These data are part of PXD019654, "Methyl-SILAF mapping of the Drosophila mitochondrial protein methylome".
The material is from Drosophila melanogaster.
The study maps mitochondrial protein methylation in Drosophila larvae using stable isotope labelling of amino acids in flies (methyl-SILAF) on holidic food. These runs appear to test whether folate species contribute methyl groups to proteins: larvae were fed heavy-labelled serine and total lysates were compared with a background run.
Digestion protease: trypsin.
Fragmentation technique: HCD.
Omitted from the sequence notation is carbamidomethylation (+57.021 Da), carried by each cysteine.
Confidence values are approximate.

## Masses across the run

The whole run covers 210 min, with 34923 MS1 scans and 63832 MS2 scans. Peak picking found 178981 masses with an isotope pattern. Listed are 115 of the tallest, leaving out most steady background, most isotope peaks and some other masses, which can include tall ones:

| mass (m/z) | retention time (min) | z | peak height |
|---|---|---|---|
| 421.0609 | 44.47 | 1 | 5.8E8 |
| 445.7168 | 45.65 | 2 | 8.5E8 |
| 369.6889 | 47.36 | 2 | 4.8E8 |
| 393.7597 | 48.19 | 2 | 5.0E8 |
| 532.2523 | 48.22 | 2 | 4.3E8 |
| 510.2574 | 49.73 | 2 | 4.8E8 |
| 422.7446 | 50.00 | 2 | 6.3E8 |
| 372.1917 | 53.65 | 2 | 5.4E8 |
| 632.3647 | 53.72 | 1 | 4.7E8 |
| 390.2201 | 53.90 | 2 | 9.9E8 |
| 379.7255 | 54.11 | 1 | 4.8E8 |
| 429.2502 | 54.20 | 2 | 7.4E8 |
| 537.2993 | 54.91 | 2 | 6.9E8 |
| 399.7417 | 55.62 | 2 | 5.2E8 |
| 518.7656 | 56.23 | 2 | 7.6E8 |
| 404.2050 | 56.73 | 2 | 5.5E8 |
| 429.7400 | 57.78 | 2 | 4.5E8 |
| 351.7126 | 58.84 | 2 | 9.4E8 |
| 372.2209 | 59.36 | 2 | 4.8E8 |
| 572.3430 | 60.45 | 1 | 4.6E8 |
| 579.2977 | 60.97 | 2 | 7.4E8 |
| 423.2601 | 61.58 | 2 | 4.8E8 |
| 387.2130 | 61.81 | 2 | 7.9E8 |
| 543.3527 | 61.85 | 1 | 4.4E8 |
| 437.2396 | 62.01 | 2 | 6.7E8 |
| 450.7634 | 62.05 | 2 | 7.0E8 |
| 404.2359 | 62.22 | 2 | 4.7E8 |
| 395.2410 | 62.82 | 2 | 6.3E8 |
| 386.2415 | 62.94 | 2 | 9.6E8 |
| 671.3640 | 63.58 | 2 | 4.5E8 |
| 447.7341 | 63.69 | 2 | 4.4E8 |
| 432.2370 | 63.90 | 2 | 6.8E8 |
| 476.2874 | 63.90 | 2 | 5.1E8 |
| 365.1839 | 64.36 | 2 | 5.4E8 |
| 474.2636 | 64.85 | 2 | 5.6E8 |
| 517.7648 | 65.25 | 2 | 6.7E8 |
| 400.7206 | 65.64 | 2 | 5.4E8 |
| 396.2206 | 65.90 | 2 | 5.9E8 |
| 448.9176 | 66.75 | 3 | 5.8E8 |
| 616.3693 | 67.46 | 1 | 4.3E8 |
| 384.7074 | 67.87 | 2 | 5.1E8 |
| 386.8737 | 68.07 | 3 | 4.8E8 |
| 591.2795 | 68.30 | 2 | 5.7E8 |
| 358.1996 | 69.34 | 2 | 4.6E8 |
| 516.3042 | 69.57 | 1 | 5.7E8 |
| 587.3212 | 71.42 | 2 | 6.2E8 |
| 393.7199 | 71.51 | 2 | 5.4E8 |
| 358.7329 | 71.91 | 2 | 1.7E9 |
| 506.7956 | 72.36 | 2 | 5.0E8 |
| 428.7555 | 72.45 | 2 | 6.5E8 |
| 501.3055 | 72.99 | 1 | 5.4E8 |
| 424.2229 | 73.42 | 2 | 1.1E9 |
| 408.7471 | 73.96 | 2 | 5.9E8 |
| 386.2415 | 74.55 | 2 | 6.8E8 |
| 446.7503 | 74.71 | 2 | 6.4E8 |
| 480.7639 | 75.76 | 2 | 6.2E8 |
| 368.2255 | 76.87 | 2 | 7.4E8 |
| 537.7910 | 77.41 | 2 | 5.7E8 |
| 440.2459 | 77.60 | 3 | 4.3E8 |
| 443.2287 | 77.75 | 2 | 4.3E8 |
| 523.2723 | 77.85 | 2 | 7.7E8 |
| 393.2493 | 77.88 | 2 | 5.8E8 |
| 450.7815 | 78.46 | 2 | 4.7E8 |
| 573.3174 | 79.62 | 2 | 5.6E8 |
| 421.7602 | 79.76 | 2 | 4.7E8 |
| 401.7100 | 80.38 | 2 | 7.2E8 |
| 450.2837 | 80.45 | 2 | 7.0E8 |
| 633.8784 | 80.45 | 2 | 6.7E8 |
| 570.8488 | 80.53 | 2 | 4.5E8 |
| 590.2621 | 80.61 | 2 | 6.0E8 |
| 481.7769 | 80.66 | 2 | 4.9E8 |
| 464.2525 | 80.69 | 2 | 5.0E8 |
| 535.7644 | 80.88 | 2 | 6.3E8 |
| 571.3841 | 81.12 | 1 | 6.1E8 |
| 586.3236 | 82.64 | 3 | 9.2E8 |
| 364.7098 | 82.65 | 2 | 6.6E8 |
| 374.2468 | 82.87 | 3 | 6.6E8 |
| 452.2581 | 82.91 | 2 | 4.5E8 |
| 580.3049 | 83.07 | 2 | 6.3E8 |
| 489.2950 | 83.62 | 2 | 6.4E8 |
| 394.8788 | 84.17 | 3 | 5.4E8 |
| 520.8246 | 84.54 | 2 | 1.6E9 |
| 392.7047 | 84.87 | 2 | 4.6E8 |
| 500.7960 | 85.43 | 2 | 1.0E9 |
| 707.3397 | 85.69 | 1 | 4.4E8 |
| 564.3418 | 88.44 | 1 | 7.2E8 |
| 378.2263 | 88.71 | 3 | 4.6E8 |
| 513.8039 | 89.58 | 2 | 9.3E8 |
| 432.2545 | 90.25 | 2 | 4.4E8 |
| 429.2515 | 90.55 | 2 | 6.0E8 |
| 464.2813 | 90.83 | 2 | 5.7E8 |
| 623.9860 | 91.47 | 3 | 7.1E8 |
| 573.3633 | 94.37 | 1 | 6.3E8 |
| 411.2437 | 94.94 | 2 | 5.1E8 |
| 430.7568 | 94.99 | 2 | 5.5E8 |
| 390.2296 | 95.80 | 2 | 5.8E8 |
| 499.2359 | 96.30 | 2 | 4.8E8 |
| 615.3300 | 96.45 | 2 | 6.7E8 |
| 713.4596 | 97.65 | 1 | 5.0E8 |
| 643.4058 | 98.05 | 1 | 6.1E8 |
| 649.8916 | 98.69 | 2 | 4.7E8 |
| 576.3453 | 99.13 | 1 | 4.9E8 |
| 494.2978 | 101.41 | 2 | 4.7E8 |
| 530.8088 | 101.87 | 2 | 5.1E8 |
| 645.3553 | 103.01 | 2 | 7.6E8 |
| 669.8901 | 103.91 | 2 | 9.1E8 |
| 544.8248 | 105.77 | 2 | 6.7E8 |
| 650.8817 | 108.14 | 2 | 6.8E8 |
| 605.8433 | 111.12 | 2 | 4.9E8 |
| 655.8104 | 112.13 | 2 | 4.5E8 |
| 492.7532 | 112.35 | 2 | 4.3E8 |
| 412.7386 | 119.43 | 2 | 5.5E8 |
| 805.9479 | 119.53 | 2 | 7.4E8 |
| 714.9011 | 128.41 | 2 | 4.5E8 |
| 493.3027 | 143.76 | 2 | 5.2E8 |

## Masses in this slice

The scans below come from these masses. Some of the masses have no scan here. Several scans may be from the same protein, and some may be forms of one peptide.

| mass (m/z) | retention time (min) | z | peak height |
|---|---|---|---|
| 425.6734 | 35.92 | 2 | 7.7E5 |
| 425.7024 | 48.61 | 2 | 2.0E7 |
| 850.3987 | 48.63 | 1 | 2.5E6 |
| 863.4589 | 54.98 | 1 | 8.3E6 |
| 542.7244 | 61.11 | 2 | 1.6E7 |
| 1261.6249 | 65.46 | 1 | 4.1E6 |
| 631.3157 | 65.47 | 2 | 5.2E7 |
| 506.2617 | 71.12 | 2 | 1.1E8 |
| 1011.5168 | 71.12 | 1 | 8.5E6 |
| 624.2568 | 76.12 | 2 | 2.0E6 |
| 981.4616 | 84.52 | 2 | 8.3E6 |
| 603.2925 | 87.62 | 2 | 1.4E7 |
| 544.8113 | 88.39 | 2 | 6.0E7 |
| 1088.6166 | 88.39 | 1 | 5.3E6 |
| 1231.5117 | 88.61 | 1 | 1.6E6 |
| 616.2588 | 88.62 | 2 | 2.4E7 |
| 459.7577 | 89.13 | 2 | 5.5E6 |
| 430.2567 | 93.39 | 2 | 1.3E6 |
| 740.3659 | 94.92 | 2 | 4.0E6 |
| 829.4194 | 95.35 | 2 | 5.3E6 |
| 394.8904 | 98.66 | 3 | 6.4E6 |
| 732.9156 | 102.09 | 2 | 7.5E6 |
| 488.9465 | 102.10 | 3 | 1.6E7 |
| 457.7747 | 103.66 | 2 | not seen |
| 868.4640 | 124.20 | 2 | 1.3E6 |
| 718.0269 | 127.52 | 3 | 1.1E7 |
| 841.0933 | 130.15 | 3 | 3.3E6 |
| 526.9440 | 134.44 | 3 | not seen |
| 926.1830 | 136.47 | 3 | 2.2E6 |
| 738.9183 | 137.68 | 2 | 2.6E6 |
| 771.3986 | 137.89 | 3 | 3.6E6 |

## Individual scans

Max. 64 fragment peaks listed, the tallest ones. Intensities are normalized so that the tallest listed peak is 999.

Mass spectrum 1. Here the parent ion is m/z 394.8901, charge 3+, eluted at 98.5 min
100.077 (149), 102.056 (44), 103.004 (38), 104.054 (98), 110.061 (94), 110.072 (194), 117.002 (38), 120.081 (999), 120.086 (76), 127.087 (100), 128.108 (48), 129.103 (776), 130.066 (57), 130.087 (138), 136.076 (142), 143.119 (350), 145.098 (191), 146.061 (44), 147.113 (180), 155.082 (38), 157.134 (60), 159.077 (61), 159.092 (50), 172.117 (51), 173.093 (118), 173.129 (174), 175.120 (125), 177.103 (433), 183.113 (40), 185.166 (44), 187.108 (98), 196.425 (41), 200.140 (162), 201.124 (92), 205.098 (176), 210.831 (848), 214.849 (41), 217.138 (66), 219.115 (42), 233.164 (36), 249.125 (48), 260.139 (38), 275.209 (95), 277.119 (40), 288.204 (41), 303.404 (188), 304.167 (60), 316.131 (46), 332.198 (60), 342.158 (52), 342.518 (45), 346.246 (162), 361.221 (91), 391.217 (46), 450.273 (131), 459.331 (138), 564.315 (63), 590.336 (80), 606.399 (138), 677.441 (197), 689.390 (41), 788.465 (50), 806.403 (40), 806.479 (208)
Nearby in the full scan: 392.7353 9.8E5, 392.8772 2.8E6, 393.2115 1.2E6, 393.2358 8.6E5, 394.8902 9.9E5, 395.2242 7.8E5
Candidates, best first:
* ATGFEAFLAKK - 99%
Fragment matches: y1 = 147.11 | y2 = 275.21 | y3 = 346.25 | y4 = 459.33 | y5 = 606.40 | y6 = 677.44 | y7 = 806.48 | b2 = 173.09 | y1-18 = 129.10 | y1-17 = 130.09 | y7-18 = 788.47 | b2-18 = 155.08 | a2 = 145.10 | int AFL = 332.20 | E immonium = 102.06 | F immonium = 120.08

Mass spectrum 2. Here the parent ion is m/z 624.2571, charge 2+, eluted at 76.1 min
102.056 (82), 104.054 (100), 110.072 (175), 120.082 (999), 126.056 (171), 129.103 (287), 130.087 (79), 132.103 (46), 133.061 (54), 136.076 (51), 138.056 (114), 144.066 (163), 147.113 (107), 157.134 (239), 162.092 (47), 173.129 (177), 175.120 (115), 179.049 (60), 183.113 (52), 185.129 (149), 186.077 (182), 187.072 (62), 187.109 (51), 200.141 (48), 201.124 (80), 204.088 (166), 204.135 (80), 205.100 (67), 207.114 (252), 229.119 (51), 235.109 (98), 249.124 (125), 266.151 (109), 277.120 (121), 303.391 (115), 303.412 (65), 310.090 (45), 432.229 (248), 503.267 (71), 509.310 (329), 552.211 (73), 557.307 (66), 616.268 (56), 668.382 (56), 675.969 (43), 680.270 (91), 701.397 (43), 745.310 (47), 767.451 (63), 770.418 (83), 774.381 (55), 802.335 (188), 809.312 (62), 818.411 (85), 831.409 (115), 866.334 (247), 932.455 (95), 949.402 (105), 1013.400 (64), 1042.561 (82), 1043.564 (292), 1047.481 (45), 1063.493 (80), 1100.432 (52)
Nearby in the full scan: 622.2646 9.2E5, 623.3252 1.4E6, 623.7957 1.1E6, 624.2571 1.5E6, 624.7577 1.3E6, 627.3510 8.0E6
Candidates, best first:
* FSFGEQDM(+15.99)DR - 95%
Fragment matches: y1 = 175.12 | y4 = 552.21 | y5 = 680.27 | y6 = 809.31 | y7 = 866.33 | y8 = 1013.40 | y9 = 1100.43 | b2 = 235.11 | y5-64 = 616.27 | y6-64 = 745.31 | y7-64 = 802.34 | y8-64 = 949.40 | a2 = 207.11 | E immonium = 102.06 | M immonium = 104.05 | F immonium = 120.08

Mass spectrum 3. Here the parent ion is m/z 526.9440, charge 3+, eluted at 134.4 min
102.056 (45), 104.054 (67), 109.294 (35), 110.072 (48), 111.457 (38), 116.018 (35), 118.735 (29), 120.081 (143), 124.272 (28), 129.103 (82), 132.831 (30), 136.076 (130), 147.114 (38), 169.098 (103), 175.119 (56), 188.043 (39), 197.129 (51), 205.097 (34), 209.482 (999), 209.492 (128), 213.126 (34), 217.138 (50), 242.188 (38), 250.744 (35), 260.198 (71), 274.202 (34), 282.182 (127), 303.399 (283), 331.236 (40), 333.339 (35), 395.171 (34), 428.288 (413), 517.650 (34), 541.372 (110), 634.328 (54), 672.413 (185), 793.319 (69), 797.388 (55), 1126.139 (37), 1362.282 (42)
Candidates, best first:
* FGLEGCEIMIPALK at M+1 - 99%
Fragment matches: y1 = 147.11 | y2 = 260.20 | y3 = 331.24 | y4 = 428.29 | y5 = 541.37 | y6 = 672.41 | b2 = 205.10 | b7 = 793.32 | y1-18 = 129.10 | y2-18 = 242.19 | int IPA = 282.18 | E immonium = 102.06 | M immonium = 104.05 | F immonium = 120.08

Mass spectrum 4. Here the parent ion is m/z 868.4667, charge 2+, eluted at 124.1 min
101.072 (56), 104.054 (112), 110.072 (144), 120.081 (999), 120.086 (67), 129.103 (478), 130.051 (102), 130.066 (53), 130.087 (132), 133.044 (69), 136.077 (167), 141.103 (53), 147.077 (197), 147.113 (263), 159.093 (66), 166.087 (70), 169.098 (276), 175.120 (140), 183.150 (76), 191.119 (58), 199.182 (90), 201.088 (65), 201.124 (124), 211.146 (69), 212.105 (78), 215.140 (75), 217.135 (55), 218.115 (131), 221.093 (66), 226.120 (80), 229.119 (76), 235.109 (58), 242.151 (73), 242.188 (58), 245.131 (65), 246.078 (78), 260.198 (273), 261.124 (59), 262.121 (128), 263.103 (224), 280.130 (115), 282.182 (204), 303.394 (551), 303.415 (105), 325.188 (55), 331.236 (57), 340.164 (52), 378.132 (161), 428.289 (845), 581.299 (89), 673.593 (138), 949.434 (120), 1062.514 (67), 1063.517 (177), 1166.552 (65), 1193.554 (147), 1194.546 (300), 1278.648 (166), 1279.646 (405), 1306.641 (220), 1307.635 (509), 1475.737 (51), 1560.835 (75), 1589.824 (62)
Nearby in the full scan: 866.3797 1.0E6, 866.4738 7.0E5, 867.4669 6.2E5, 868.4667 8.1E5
Candidates, best first:
* RFGLEGCEIMIPALK at M+2 - 99%
Fragment matches: y1 = 147.11 | y2 = 260.20 | y3 = 331.24 | y4 = 428.29 | b8 = 949.43 | b9 = 1062.51 | b10 = 1193.55 | b11 = 1306.64 | y1-18 = 129.10 | y1-17 = 130.09 | y2-18 = 242.19 | a11 = 1278.65 | int IPA = 282.18 | M immonium = 104.05 | F immonium = 120.08 | C(cam) immonium = 133.04 | b9 13C = 1063.52 | a11 13C = 1279.65 | b11 13C = 1307.64

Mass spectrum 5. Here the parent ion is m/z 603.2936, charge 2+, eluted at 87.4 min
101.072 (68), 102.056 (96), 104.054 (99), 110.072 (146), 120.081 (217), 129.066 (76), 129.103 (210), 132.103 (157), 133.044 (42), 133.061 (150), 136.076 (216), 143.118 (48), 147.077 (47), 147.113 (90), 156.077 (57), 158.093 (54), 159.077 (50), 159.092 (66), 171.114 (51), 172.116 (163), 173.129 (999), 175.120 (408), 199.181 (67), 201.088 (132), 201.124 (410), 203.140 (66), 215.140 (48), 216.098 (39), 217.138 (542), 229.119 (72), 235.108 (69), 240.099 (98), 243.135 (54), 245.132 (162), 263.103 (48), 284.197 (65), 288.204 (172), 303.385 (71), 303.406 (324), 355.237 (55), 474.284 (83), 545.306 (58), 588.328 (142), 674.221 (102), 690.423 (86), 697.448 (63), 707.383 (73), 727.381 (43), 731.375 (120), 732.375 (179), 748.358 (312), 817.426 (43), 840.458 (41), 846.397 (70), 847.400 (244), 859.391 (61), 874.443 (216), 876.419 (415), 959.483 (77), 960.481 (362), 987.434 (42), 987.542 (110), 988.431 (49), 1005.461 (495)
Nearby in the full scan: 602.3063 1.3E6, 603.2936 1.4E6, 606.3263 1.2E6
Candidates, best first:
* SLEQCNWIR - 99%
Fragment matches: y1 = 175.12 | y2 = 288.20 | y3 = 474.28 | y4 = 588.33 | y5 = 748.36 | y6 = 876.42 | y7 = 1005.46 | b2 = 201.12 | y1-17 = 158.09 | y6-17 = 859.39 | y7-17 = 988.43 | a2 = 173.13 | Q immonium = 101.07 | E immonium = 102.06 | C(cam) immonium = 133.04 | W immonium = 159.09

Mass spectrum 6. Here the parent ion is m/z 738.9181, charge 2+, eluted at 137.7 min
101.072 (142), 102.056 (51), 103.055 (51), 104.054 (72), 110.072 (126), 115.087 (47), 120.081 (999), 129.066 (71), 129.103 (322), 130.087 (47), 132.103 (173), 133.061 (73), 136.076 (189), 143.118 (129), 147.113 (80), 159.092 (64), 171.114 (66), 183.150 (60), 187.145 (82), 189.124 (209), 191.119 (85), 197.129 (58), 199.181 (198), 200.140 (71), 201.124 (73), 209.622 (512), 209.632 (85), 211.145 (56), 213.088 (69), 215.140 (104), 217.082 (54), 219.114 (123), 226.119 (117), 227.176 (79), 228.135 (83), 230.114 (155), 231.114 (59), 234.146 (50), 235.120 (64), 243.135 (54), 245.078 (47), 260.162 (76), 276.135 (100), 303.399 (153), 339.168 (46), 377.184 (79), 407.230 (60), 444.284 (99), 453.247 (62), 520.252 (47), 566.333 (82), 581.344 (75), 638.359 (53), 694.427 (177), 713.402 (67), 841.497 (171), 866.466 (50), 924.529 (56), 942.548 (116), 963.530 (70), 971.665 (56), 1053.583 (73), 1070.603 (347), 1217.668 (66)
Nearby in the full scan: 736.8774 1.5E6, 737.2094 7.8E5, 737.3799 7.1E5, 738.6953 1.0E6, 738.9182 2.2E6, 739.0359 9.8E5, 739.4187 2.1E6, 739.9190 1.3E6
Candidates, best first:
* KPLNQIFTQFAGL - 99%
Fragment matches: y1 = 132.10 | y2 = 189.12 | y3 = 260.16 | y4 = 407.23 | b5 = 581.34 | b6 = 694.43 | b7 = 841.50 | b8 = 942.55 | b9 = 1070.60 | b10 = 1217.67 | y2-18 = 171.11 | b8-18 = 924.53 | b9-17 = 1053.58 | int FAG = 276.14 | int FTQ = 377.18 | int PLNQ = 453.25 | int PLNQI = 566.33 | int PLNQIF = 713.40 | Q immonium = 101.07 | F immonium = 120.08

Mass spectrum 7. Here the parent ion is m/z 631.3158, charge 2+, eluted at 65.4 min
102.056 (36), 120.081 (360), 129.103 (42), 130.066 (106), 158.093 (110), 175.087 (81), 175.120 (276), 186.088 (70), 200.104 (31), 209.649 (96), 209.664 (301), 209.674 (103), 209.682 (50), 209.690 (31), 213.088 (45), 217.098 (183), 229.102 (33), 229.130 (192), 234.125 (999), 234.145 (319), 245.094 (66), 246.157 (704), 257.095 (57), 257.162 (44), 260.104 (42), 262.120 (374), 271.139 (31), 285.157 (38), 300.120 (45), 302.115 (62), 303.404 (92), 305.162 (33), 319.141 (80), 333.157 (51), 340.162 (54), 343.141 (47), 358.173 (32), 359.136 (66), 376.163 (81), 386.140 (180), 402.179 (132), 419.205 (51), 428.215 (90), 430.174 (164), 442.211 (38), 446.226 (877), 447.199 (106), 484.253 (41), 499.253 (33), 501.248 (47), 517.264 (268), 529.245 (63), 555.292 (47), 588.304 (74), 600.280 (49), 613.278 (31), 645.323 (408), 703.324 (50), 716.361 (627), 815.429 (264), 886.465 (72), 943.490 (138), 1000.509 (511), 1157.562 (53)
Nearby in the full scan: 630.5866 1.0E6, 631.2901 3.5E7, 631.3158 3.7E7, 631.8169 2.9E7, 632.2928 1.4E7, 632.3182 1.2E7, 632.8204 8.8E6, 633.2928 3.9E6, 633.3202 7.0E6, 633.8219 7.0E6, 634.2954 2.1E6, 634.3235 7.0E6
Candidates, best first:
* NFGGAVAGAAPDSK - 99%
Fragment matches: y2 = 234.15 | y4 = 446.23 | y5 = 517.26 | y6 = 588.30 | y7 = 645.32 | y8 = 716.36 | y9 = 815.43 | y10 = 886.47 | y11 = 943.49 | y12 = 1000.51 | b2 = 262.12 | b3 = 319.14 | b4 = 376.16 | b5 = 447.20 | y1-18 = 129.10 | y4-18 = 428.22 | y5-18 = 499.25 | b2-17 = 245.09 | b3-17 = 302.12 | b4-17 = 359.14 | b5-17 = 430.17 | b6-17 = 529.25 | b7-17 = 600.28 | a2 = 234.13 | a5 = 419.21 | int GGA = 186.09 | int AGA = 200.10 | int PD = 213.09 | int AGAA = 271.14 | int GGAV = 285.16 | int PDS = 300.12 | int FGGA = 333.16 | F immonium = 120.08

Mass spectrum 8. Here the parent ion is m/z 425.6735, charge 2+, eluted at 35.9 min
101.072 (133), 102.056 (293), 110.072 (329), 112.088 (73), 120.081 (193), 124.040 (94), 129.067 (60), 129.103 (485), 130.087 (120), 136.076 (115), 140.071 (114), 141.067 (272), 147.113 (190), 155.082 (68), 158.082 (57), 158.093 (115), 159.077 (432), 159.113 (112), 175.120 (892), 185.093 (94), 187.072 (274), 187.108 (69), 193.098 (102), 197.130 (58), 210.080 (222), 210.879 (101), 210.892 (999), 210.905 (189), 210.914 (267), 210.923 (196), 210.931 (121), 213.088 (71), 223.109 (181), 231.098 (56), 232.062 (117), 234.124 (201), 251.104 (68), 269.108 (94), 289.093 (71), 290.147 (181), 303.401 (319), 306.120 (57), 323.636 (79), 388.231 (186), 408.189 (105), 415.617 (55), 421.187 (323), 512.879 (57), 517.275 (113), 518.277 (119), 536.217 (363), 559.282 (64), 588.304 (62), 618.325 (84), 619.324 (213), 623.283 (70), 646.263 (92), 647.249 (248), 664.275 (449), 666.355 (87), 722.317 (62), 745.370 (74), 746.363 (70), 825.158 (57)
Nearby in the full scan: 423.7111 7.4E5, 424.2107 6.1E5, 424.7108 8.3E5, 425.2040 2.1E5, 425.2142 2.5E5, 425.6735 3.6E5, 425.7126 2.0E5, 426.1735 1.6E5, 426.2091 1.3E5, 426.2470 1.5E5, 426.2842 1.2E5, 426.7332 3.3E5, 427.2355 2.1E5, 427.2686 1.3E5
Candidates, best first:
* GEQDMDR - 99%
Fragment matches: y1 = 175.12 | y2 = 290.15 | y3 = 421.19 | y4 = 536.22 | y5 = 664.28 | b2 = 187.07 | y1-17 = 158.09 | y5-18 = 646.26 | y5-17 = 647.25 | y5-18^2 = 323.64 | a2 = 159.08 | Q immonium = 101.07 | E immonium = 102.06 | R-17 immonium = 112.09

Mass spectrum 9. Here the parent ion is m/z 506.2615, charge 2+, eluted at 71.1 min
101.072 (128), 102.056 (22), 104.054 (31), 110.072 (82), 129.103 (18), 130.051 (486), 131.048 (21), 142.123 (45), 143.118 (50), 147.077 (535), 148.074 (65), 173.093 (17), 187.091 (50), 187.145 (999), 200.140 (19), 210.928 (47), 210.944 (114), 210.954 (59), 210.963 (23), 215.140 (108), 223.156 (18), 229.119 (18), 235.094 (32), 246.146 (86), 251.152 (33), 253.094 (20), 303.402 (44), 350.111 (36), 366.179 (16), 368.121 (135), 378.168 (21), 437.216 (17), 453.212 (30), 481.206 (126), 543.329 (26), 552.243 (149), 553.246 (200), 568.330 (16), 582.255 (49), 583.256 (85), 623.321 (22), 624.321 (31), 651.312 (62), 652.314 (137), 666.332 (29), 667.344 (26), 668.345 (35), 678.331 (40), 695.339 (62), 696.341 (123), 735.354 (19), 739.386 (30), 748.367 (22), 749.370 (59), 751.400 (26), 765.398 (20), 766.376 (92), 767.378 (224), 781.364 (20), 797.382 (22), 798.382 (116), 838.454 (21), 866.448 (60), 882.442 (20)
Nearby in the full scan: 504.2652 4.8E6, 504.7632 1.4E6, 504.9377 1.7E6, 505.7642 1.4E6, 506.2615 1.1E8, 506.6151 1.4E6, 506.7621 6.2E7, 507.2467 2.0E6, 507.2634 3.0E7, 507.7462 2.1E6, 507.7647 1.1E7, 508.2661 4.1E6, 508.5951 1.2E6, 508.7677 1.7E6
Candidates, best first:
* TIDDHLAVQ - 95%
Fragment matches: y1 = 147.08 | y2 = 246.15 | y7 = 797.38 | b2 = 215.14 | b5 = 582.26 | b6 = 695.34 | b7 = 766.38 | y1-17 = 130.05 | y2-17 = 229.12 | b7-18 = 748.37 | a2 = 187.15 | a6 = 667.34 | int HL-28 = 223.16 | int HL = 251.15 | int DH = 253.09 | int DHL = 366.18 | int DDH = 368.12 | int DHLA = 437.22 | int IDDH = 481.21 | Q immonium = 101.07 | H immonium = 110.07

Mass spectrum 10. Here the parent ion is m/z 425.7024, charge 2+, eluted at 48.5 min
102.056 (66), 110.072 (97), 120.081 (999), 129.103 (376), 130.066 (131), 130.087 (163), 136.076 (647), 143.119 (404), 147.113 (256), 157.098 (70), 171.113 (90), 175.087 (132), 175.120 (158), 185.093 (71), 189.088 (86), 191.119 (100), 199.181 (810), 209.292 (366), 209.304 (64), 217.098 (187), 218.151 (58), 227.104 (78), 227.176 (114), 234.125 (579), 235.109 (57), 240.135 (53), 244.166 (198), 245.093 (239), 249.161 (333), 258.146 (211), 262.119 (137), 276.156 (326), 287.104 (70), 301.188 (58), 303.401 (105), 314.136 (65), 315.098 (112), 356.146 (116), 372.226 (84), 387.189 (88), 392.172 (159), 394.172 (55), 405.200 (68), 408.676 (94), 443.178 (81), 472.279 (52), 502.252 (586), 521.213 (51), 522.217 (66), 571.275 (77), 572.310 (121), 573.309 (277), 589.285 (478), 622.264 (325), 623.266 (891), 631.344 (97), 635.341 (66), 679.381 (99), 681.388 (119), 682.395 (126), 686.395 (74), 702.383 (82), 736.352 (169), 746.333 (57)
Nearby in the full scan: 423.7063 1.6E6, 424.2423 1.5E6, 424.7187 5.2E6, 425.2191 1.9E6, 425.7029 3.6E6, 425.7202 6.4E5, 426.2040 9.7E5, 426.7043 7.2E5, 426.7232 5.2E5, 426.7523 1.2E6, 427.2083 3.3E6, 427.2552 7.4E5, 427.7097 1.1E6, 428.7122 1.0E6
Candidates, best first:
* NFSPEEK - 99%
Fragment matches: y1 = 147.11 | y2 = 276.16 | y3 = 405.20 | y4 = 502.25 | y5 = 589.29 | y6 = 736.35 | b2 = 262.12 | y1-18 = 129.10 | y1-17 = 130.09 | y2-18 = 258.15 | y3-18 = 387.19 | y5-18 = 571.28 | b2-17 = 245.09 | a2 = 234.13 | int SPE = 314.14 | int PEE = 356.15 | int SPEE = 443.18 | E immonium = 102.06 | F immonium = 120.08

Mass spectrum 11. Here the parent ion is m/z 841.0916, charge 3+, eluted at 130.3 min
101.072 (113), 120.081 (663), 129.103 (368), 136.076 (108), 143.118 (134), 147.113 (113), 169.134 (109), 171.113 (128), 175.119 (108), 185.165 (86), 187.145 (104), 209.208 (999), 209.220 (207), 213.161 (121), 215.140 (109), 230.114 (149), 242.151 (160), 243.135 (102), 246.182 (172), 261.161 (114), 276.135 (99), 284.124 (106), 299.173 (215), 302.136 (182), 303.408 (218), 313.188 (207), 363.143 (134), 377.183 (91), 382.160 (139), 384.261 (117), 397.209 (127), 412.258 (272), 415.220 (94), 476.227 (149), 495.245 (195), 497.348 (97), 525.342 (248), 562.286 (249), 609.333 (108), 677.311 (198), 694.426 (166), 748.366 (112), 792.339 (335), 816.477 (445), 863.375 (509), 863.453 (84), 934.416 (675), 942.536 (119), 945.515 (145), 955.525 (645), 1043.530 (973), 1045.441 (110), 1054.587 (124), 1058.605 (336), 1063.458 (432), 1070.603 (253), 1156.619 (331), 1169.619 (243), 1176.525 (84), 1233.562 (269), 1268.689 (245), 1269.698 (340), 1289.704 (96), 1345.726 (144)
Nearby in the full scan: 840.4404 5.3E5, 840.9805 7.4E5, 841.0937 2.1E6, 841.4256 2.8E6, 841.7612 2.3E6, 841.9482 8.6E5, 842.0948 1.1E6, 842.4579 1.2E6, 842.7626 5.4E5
Relative to scan 6, this peptide measures about 1044.43 Da heavier. Shared peaks include scan 6's b6, b8 and b9. Shifted by that mass: that scan's y2 to 1233.56 (y13 here).
Candidates, best first:
* KPLNQIFTQFAGLEAADDGSGDVK - 99%
Fragment matches: y1 = 147.11 | y2 = 246.18 | y6 = 562.29 | y7 = 677.31 | y8 = 792.34 | y9 = 863.38 | y10 = 934.42 | y11 = 1063.46 | y13 = 1233.56 | b6 = 694.43 | b8 = 942.54 | b9 = 1070.60 | b10^2 = 609.33 | b12 = 1345.73 | y1-18 = 129.10 | y11-18 = 1045.44 | b20-18^2 = 1043.53 | int AGL = 242.15 | int FAG = 276.14 | int FTQ = 377.18 | Q immonium = 101.07 | F immonium = 120.08

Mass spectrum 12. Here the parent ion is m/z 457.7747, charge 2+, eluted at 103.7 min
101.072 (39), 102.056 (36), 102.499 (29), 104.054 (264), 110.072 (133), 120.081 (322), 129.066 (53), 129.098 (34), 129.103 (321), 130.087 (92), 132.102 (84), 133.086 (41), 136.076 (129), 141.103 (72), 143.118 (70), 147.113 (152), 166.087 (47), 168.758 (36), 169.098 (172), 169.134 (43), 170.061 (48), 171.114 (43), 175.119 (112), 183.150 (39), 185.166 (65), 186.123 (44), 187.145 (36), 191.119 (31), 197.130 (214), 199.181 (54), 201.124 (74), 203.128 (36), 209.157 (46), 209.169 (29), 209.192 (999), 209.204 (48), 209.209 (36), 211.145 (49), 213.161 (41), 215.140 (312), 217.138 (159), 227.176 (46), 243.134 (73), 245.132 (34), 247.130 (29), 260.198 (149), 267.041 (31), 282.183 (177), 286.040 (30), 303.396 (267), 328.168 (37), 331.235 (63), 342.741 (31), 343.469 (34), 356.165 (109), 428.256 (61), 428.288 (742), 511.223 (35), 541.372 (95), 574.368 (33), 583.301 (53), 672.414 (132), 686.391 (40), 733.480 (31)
Candidates, best first:
* EIMIPALK - 99%
Fragment matches: y1 = 147.11 | y2 = 260.20 | y3 = 331.24 | y4 = 428.29 | y5 = 541.37 | y6 = 672.41 | b2 = 243.13 | y1-18 = 129.10 | y1-17 = 130.09 | b3-18 = 356.17 | a1 = 102.06 | a2 = 215.14 | int IPA = 282.18 | M immonium = 104.05

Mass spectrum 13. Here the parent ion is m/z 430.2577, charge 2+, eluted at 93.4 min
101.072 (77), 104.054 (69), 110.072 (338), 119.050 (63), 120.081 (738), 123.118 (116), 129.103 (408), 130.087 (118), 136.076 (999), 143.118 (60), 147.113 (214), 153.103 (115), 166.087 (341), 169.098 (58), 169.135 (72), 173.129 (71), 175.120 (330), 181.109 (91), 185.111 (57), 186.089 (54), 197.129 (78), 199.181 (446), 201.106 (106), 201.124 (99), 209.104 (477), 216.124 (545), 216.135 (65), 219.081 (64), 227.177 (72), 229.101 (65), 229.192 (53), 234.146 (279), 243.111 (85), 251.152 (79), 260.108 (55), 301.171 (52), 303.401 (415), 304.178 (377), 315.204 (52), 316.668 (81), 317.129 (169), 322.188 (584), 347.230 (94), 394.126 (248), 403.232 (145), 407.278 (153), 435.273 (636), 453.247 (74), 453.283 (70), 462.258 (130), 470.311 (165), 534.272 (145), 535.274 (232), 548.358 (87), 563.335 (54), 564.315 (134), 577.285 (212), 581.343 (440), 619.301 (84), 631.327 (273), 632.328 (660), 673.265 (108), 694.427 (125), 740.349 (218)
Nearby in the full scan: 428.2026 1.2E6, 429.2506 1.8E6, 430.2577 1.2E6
Against scan 6, this peptide measures about 617.32 Da lighter. Shared peaks include scan 6's b5 and b6. Shifted by that mass: scan 6's b9 to 453.28 (b4 here).
Candidates, best first:
* KPLNQIF - 85%
* other - 15%
Fragment matches: y1 = 166.09 | b4 = 453.28 | b5 = 581.34 | b6 = 694.43 | b4-18 = 435.27 | b5-18 = 563.34 | b5-17 = 564.32 | Q immonium = 101.07 | F immonium = 120.08

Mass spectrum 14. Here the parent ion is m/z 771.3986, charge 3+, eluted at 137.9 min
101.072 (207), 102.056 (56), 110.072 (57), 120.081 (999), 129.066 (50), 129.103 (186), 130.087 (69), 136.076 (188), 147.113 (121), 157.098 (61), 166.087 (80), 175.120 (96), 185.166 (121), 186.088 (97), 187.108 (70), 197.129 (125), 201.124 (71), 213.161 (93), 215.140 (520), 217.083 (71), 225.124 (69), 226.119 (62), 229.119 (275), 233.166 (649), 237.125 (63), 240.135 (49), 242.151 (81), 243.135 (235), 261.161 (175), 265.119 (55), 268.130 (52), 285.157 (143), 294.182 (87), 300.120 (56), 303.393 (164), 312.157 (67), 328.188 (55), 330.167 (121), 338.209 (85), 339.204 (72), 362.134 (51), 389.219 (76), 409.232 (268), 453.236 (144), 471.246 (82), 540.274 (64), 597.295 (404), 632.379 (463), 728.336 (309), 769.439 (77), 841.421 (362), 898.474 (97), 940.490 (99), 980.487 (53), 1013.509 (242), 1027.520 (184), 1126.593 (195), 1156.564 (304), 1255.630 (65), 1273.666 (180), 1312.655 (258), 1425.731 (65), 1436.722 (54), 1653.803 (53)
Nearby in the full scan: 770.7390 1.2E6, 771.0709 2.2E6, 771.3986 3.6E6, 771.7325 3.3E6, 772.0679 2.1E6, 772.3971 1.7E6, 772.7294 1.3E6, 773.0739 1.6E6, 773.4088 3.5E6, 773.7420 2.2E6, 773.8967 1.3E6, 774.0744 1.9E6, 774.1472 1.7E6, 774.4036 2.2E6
Candidates, best first:
* EIIDVSTELGVESVIMGMPHR - 99%
Fragment matches: y1 = 175.12 | y3 = 409.23 | y4 = 540.27 | y5 = 597.30 | y6 = 728.34 | y7 = 841.42 | y8 = 940.49 | y9 = 1027.52 | y10 = 1156.56 | y11 = 1255.63 | y12 = 1312.66 | y13 = 1425.73 | b2 = 243.14 | b4 = 471.25 | b2-18 = 225.12 | b3-18 = 338.21 | b4-18 = 453.24 | a1 = 102.06 | a2 = 215.14 | int IDV = 328.19 | H immonium = 110.07

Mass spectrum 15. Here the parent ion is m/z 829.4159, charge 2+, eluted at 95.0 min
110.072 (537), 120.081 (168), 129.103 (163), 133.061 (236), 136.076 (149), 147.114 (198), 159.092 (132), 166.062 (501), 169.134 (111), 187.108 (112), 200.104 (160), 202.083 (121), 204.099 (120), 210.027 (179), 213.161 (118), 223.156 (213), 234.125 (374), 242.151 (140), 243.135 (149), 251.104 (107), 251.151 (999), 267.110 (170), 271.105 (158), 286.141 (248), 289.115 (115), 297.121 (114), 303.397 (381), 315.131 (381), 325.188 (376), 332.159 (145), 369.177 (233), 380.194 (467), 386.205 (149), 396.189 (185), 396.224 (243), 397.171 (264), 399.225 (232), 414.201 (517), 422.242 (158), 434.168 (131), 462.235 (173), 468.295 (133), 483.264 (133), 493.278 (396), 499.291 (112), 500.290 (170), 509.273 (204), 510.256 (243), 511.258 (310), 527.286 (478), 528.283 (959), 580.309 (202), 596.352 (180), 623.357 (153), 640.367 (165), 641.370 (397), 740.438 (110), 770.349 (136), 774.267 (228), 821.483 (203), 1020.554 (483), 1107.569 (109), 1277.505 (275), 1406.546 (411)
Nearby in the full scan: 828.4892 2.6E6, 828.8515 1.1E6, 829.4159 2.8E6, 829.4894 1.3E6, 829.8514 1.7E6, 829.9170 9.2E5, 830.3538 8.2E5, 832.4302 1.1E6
Candidates, best first:
* SNSYVSPPNLAPVQAN - 99%
Fragment matches: y1 = 133.06 | y2 = 204.10 | y3 = 332.16 | y5 = 528.28 | y10 = 1020.55 | b2 = 202.08 | b3 = 289.12 | y3-17 = 315.13 | y4-17 = 414.20 | y5-17 = 511.26 | b3-18 = 271.11 | b4-18 = 434.17 | int PNL = 325.19 | int SPPN = 396.19 | int PNLA = 396.22 | int PPNL = 422.24 | int PPNLA = 493.28 | Y immonium = 136.08

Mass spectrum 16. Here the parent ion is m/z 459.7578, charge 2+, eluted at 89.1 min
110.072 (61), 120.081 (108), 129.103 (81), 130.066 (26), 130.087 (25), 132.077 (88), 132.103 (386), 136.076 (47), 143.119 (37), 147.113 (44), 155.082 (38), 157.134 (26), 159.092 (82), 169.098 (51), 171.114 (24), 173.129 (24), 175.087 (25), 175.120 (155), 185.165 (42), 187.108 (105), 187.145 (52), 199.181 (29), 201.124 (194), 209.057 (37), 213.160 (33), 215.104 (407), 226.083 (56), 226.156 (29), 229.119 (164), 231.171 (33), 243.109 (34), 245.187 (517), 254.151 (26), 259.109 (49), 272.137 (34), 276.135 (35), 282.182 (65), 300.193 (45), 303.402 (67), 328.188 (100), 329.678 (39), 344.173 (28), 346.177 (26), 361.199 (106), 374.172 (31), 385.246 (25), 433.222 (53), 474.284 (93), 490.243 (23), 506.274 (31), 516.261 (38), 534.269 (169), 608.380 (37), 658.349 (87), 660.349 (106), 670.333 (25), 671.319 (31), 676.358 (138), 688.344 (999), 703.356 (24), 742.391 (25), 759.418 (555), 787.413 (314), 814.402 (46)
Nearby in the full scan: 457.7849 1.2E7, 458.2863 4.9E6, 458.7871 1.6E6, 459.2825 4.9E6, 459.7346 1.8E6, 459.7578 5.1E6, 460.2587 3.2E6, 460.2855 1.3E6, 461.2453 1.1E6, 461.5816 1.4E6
Candidates, best first:
* RFETPGVL - 90%
Fragment matches: y1 = 132.10 | y2 = 231.17 | y4 = 385.25 | b3 = 433.22 | b4 = 534.27 | b6 = 688.34 | b7 = 787.41 | y2-18 = 213.16 | b4-18 = 516.26 | b6-18 = 670.33 | b6-17 = 671.32 | a4 = 506.27 | a6 = 660.35 | a7 = 759.42 | int PGV = 254.15 | F immonium = 120.08

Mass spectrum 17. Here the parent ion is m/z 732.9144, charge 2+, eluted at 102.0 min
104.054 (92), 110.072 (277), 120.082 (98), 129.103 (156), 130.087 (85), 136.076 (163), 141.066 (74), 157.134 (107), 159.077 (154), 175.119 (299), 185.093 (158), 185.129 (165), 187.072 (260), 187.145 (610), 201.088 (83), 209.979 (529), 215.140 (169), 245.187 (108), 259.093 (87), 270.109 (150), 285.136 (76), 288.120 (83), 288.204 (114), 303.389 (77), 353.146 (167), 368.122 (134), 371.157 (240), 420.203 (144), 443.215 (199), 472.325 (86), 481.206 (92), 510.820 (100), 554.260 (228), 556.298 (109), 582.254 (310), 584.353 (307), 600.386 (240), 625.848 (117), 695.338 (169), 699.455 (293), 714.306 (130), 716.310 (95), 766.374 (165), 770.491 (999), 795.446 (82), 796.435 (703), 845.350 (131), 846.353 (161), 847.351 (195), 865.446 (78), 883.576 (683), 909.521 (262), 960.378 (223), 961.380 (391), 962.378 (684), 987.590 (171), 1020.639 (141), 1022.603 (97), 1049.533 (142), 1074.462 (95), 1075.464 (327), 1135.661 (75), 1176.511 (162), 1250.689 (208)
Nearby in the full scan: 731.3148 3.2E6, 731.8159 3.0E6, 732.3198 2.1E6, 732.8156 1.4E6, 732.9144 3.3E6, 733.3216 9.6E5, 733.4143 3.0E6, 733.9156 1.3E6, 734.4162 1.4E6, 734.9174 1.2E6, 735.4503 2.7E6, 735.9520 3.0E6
Against scan 9, this peptide measures about 453.31 Da heavier. Shared peaks include that scan's b2, b5, b6 and b7. Shifted by that mass: that scan's y1 to 600.39 (y5 here), y2 to 699.46 (y6 here), y7 to 1250.69 (y11 here).
Candidates, best first:
* TIDDHLAVQAIIR - 99%
Fragment matches: y1 = 175.12 | y2 = 288.20 | y4 = 472.33 | y5 = 600.39 | y6 = 699.46 | y7 = 770.49 | y8 = 883.58 | y9 = 1020.64 | y9^2 = 510.82 | y10 = 1135.66 | y11 = 1250.69 | y11^2 = 625.85 | b2 = 215.14 | b5 = 582.25 | b6 = 695.34 | b7 = 766.37 | b8 = 865.45 | a2 = 187.15 | a5 = 554.26 | int DDH = 368.12 | int IDDH = 481.21 | H immonium = 110.07

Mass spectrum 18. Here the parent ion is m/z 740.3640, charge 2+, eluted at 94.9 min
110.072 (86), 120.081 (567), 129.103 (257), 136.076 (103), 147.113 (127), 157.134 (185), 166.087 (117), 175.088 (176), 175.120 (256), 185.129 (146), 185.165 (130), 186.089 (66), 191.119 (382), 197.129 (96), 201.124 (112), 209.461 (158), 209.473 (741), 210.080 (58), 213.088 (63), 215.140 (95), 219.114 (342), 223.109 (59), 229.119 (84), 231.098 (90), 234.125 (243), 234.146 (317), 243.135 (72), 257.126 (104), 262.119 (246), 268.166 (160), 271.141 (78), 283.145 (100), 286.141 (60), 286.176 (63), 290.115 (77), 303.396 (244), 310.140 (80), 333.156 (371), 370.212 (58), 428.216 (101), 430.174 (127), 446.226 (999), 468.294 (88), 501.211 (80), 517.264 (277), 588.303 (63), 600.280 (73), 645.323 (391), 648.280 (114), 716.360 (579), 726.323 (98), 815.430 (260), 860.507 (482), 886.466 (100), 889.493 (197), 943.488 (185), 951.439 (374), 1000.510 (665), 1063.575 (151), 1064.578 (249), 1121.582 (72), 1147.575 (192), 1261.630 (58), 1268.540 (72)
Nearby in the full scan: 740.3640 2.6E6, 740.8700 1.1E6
Relative to scan 7, this peptide measures about 218.10 Da heavier. Shared peaks include that scan's y5, y6, y7, y8, y9, y10, y11 and y12.
Candidates, best first:
* AFNFGGAVAGAAPDSK - 90%
Fragment matches: y1 = 147.11 | y2 = 234.15 | y4 = 446.23 | y5 = 517.26 | y6 = 588.30 | y7 = 645.32 | y8 = 716.36 | y9 = 815.43 | y10 = 886.47 | y11 = 943.49 | y12 = 1000.51 | y13 = 1147.58 | y14 = 1261.63 | b2 = 219.11 | b3 = 333.16 | y1-18 = 129.10 | y4-18 = 428.22 | b7-17 = 648.28 | a2 = 191.12 | int GGA = 186.09 | int PD = 213.09 | int FN-28 = 234.13 | int FN = 262.12 | int AGAA = 271.14 | F immonium = 120.08

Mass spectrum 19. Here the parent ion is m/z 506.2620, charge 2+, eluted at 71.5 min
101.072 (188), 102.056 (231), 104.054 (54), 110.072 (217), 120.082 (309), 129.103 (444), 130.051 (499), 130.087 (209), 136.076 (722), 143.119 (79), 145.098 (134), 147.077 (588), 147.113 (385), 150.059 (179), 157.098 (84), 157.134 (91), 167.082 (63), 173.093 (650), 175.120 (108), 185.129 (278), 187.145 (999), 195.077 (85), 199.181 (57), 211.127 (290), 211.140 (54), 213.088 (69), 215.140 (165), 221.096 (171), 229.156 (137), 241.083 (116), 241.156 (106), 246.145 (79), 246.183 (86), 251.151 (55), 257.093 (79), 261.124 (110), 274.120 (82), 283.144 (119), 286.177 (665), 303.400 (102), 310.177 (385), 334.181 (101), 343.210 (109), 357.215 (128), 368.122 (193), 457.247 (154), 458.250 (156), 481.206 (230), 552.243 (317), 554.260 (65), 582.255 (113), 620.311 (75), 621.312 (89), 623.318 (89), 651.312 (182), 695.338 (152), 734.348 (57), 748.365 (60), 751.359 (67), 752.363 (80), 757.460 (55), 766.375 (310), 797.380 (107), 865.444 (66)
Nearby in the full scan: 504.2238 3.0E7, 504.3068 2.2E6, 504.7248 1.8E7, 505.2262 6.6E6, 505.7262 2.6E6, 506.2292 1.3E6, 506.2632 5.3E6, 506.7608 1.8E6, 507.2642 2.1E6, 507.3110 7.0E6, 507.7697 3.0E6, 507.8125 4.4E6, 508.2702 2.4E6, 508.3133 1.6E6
Same precursor as scan 9 and at about the same time. Recurring here: that scan's b2, b5, b6, b7, y1, y2 and y7.
Candidates, best first:
* TIDDHLAVQ - 98%
Fragment matches: y1 = 147.08 | y2 = 246.15 | y7 = 797.38 | b2 = 215.14 | b5 = 582.26 | b6 = 695.34 | b7 = 766.38 | b8 = 865.44 | y1-17 = 130.05 | b7-18 = 748.37 | a2 = 187.15 | a5 = 554.26 | int DDH = 368.12 | int IDDH = 481.21 | Q immonium = 101.07 | H immonium = 110.07

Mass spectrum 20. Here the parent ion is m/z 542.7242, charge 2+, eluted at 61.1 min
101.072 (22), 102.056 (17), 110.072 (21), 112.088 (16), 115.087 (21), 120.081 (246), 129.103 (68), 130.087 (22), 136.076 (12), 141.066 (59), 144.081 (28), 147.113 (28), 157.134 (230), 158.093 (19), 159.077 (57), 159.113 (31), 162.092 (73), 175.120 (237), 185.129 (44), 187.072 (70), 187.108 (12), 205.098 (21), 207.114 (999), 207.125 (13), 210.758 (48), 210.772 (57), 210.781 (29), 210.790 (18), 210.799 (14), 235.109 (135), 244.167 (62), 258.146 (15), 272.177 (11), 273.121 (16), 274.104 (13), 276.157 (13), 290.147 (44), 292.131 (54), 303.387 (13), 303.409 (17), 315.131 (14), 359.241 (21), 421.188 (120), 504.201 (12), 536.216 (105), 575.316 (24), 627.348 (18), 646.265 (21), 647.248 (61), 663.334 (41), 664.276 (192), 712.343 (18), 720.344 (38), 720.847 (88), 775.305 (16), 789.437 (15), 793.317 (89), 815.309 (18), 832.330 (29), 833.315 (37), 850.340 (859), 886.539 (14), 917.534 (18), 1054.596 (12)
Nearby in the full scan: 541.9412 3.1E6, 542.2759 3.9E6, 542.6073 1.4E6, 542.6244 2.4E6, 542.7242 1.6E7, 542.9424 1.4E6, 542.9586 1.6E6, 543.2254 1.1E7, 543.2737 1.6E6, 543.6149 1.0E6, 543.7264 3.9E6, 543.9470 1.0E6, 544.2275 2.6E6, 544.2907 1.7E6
Against scan 8, this peptide measures about 234.10 Da heavier. Shared peaks include that scan's y1, y2, y3, y4 and y5.
Candidates, best first:
* SFGEQDMDR - 99%
Fragment matches: y1 = 175.12 | y2 = 290.15 | y3 = 421.19 | y4 = 536.22 | y5 = 664.28 | y6 = 793.32 | y7 = 850.34 | b2 = 235.11 | b3 = 292.13 | y1-17 = 158.09 | y2-17 = 273.12 | y5-18 = 646.27 | y5-17 = 647.25 | y6-18 = 775.31 | y7-18 = 832.33 | y7-17 = 833.32 | a2 = 207.11 | int GE-28 = 159.08 | int GE = 187.07 | int FG = 205.10 | int GEQ = 315.13 | Q immonium = 101.07 | E immonium = 102.06 | R-17 immonium = 112.09 | F immonium = 120.08

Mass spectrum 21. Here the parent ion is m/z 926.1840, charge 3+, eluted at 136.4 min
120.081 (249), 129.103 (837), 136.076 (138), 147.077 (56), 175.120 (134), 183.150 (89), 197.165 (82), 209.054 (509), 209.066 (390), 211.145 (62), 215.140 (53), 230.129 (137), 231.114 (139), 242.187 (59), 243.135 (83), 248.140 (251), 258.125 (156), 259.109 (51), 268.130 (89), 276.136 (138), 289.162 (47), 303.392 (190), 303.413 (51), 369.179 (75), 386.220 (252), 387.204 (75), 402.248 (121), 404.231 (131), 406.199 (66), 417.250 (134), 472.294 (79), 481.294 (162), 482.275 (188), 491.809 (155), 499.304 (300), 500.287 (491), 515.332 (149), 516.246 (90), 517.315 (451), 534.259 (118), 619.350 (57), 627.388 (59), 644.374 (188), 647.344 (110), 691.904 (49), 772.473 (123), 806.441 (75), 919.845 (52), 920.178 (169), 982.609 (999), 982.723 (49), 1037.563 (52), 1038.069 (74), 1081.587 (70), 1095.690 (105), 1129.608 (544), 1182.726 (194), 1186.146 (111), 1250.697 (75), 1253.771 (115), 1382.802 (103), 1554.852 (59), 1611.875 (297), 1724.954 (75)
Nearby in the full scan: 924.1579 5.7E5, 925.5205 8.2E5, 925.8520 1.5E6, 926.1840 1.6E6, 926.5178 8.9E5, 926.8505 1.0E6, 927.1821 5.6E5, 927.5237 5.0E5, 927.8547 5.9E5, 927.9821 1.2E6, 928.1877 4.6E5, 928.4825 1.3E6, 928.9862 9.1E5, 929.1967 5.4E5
Candidates, best first:
* QFKLPSTTFIGGDEASLPLKEILNR at M+2 - 99%
Fragment matches: y1 = 175.12 | y2 = 289.16 | y3 = 402.25 | y4 = 515.33 | y5 = 644.37 | y6 = 772.47 | y8 = 982.61 | y8^2 = 491.81 | y9 = 1095.69 | y10 = 1182.73 | y11 = 1253.77 | y11^2 = 627.39 | y12 = 1382.80 | y12^2 = 691.90 | y14 = 1554.85 | y15 = 1611.88 | y15^2 = 806.44 | y16 = 1724.95 | y19^2 = 1037.56 | y21^2 = 1129.61 | y22^2 = 1186.15 | b2 = 276.14 | b3 = 404.23 | b4 = 517.32 | b2-18 = 258.13 | b2-17 = 259.11 | b3-18 = 386.22 | b3-17 = 387.20 | b4-18 = 499.30 | b4-17 = 500.29 | a2 = 248.14 | parent-17^3 = 919.85 | int LP-28 = 183.15 | int LP = 211.15 | int EI-28 = 215.14 | int KL = 242.19 | int EI = 243.14 | int PSTTF = 534.26 | int PSTTFI = 647.34 | F immonium = 120.08 | parent-17^3 13C = 920.18 | y19^2 13C = 1038.07

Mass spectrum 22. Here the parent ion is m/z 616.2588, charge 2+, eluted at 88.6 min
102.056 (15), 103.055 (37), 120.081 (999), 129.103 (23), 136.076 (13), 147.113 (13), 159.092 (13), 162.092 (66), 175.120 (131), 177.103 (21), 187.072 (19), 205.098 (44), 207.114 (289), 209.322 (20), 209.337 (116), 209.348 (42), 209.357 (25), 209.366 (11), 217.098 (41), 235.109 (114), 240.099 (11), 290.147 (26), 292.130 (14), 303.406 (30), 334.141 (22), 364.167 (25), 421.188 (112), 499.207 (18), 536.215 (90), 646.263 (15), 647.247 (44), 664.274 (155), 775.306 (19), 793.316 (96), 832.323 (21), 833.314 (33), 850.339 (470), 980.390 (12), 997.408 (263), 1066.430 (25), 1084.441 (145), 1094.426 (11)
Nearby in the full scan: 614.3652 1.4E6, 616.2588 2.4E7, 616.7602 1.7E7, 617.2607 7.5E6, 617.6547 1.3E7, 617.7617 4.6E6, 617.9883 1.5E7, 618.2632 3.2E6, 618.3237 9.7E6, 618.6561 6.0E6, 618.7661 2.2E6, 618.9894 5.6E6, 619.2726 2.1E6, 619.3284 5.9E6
Compared with scan 2, this peptide measures about 16.00 Da lighter. The peaks in common include scan 2's b2 and y1. Moved by the same mass: scan 2's y4 to 536.22, y5 to 664.27, y6 to 793.32, y7 to 850.34, y8 to 997.41.
Candidates, best first:
* FSFGEQDMDR - 99%
Fragment matches: y1 = 175.12 | y2 = 290.15 | y3 = 421.19 | y4 = 536.22 | y5 = 664.27 | y6 = 793.32 | y7 = 850.34 | y8 = 997.41 | y8^2 = 499.21 | y9 = 1084.44 | b2 = 235.11 | y5-18 = 646.26 | y5-17 = 647.25 | y6-18 = 775.31 | y7-18 = 832.32 | y7-17 = 833.31 | y8-17 = 980.39 | y9-18 = 1066.43 | b2-18 = 217.10 | b3-18 = 364.17 | a2 = 207.11 | int FG-28 = 177.10 | int GE = 187.07 | int FG = 205.10 | int SFG = 292.13 | int FGE = 334.14 | E immonium = 102.06 | F immonium = 120.08

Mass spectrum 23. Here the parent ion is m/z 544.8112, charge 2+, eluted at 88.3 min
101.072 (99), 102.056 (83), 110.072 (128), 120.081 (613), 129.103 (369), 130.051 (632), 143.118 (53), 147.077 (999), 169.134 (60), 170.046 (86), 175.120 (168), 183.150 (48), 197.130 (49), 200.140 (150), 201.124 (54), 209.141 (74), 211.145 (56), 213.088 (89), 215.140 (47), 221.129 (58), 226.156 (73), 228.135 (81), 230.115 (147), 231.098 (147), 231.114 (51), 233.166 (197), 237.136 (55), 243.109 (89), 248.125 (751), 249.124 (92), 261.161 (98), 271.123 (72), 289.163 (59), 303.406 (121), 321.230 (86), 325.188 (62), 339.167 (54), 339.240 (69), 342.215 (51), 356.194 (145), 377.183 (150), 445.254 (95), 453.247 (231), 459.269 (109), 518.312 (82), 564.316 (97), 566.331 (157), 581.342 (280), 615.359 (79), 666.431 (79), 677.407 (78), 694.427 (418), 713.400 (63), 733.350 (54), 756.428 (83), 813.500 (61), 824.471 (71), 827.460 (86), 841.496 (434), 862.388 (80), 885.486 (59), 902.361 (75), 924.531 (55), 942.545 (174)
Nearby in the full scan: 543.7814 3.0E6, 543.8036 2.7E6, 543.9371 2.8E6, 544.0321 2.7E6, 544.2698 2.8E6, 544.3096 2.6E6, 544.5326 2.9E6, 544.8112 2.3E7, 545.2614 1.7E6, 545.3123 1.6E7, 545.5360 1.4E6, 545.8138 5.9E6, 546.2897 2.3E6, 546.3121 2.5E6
Against scan 6, this peptide measures about 388.21 Da lighter. The peaks in common include scan 6's b5, b6, b7 and b8.
Candidates, best first:
* KPLNQIFTQ - 99%
Fragment matches: y1 = 147.08 | y2 = 248.13 | b2 = 226.16 | b3 = 339.24 | b5 = 581.34 | b6 = 694.43 | b7 = 841.50 | b8 = 942.55 | y1-17 = 130.05 | y2-18 = 230.12 | y2-17 = 231.10 | y3-18 = 377.18 | y6-17 = 733.35 | b3-18 = 321.23 | b5-17 = 564.32 | b6-17 = 677.41 | b7-17 = 824.47 | b8-18 = 924.53 | a6 = 666.43 | a7 = 813.50 | int PL-28 = 183.15 | int LN-28 = 200.14 | int PL = 211.15 | int FT-28 = 221.13 | int LN = 228.14 | int FT-18 = 231.11 | int IF-28 = 233.17 | int NQ = 243.11 | int FT = 249.12 | int IF = 261.16 | int PLN = 325.19 | int LNQ = 356.19 | int PLNQ = 453.25 | int PLNQI = 566.33 | int PLNQIF = 713.40 | Q immonium = 101.07 | F immonium = 120.08

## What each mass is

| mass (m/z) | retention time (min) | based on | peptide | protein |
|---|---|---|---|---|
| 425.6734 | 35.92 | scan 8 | GEQDMDR | Ogdh1 |
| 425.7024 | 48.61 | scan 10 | NFSPEEK | Ogdh1 |
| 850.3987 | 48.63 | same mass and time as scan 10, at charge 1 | NFSPEEK | Ogdh1 |
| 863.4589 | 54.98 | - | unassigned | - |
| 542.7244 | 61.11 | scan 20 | SFGEQDMDR | Ogdh1 |
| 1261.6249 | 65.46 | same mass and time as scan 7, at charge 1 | NFGGAVAGAAPDSK | Ogdh1 |
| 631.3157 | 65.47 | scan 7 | NFGGAVAGAAPDSK | Ogdh1 |
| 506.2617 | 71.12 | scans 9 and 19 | TIDDHLAVQ | Ogdh1 |
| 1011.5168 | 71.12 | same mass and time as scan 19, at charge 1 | TIDDHLAVQ | Ogdh1 |
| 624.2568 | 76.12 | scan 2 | FSFGEQDM(+15.99)DR | Ogdh1 |
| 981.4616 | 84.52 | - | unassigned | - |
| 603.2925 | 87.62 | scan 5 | SLEQCNWIR | Ogdh1 |
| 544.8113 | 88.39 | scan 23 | KPLNQIFTQ | Ogdh1 |
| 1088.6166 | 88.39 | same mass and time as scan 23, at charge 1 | KPLNQIFTQ | Ogdh1 |
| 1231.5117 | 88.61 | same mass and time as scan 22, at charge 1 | FSFGEQDMDR | Ogdh1 |
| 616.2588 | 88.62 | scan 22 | FSFGEQDMDR | Ogdh1 |
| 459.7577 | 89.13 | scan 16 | RFETPGVL | Ogdh1 |
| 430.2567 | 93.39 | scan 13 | KPLNQIF | Ogdh1 |
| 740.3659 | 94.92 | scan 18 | AFNFGGAVAGAAPDSK | Ogdh1 |
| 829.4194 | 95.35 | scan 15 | SNSYVSPPNLAPVQAN | Ogdh1 |
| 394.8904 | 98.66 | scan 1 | ATGFEAFLAKK | Ogdh1 |
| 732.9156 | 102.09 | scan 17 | TIDDHLAVQAIIR | Ogdh1 |
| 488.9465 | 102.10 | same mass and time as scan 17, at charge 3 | TIDDHLAVQAIIR | Ogdh1 |
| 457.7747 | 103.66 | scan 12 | EIMIPALK | Ogdh1 |
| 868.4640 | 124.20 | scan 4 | RFGLEGCEIMIPALK at M+2 | Ogdh1 |
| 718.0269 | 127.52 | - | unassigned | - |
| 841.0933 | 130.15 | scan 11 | KPLNQIFTQFAGLEAADDGSGDVK | Ogdh1 |
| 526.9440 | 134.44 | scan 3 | FGLEGCEIMIPALK at M+1 | Ogdh1 |
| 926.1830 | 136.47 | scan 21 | QFKLPSTTFIGGDEASLPLKEILNR at M+2 | Ogdh1 |
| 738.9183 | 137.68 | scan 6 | KPLNQIFTQFAGL | Ogdh1 |
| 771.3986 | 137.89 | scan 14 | EIIDVSTELGVESVIMGMPHR | Ogdh1 |

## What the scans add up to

- Scans 1, 2, 3, 4, 5, 6, 7, 8, 9, 10, 11, 12, 13, 14, 15, 16, 17, 18, 19, 20, 21, 22 and 23: 21 peptides of 2-oxoglutarate dehydrogenase, mitochondrial (Ogdh1, A8JNU6). These scans cover residues 86-101, 107-135, 170-204, 222-230, 232-246, 256-266, 272-307 and 319-342 of its 1105 residues.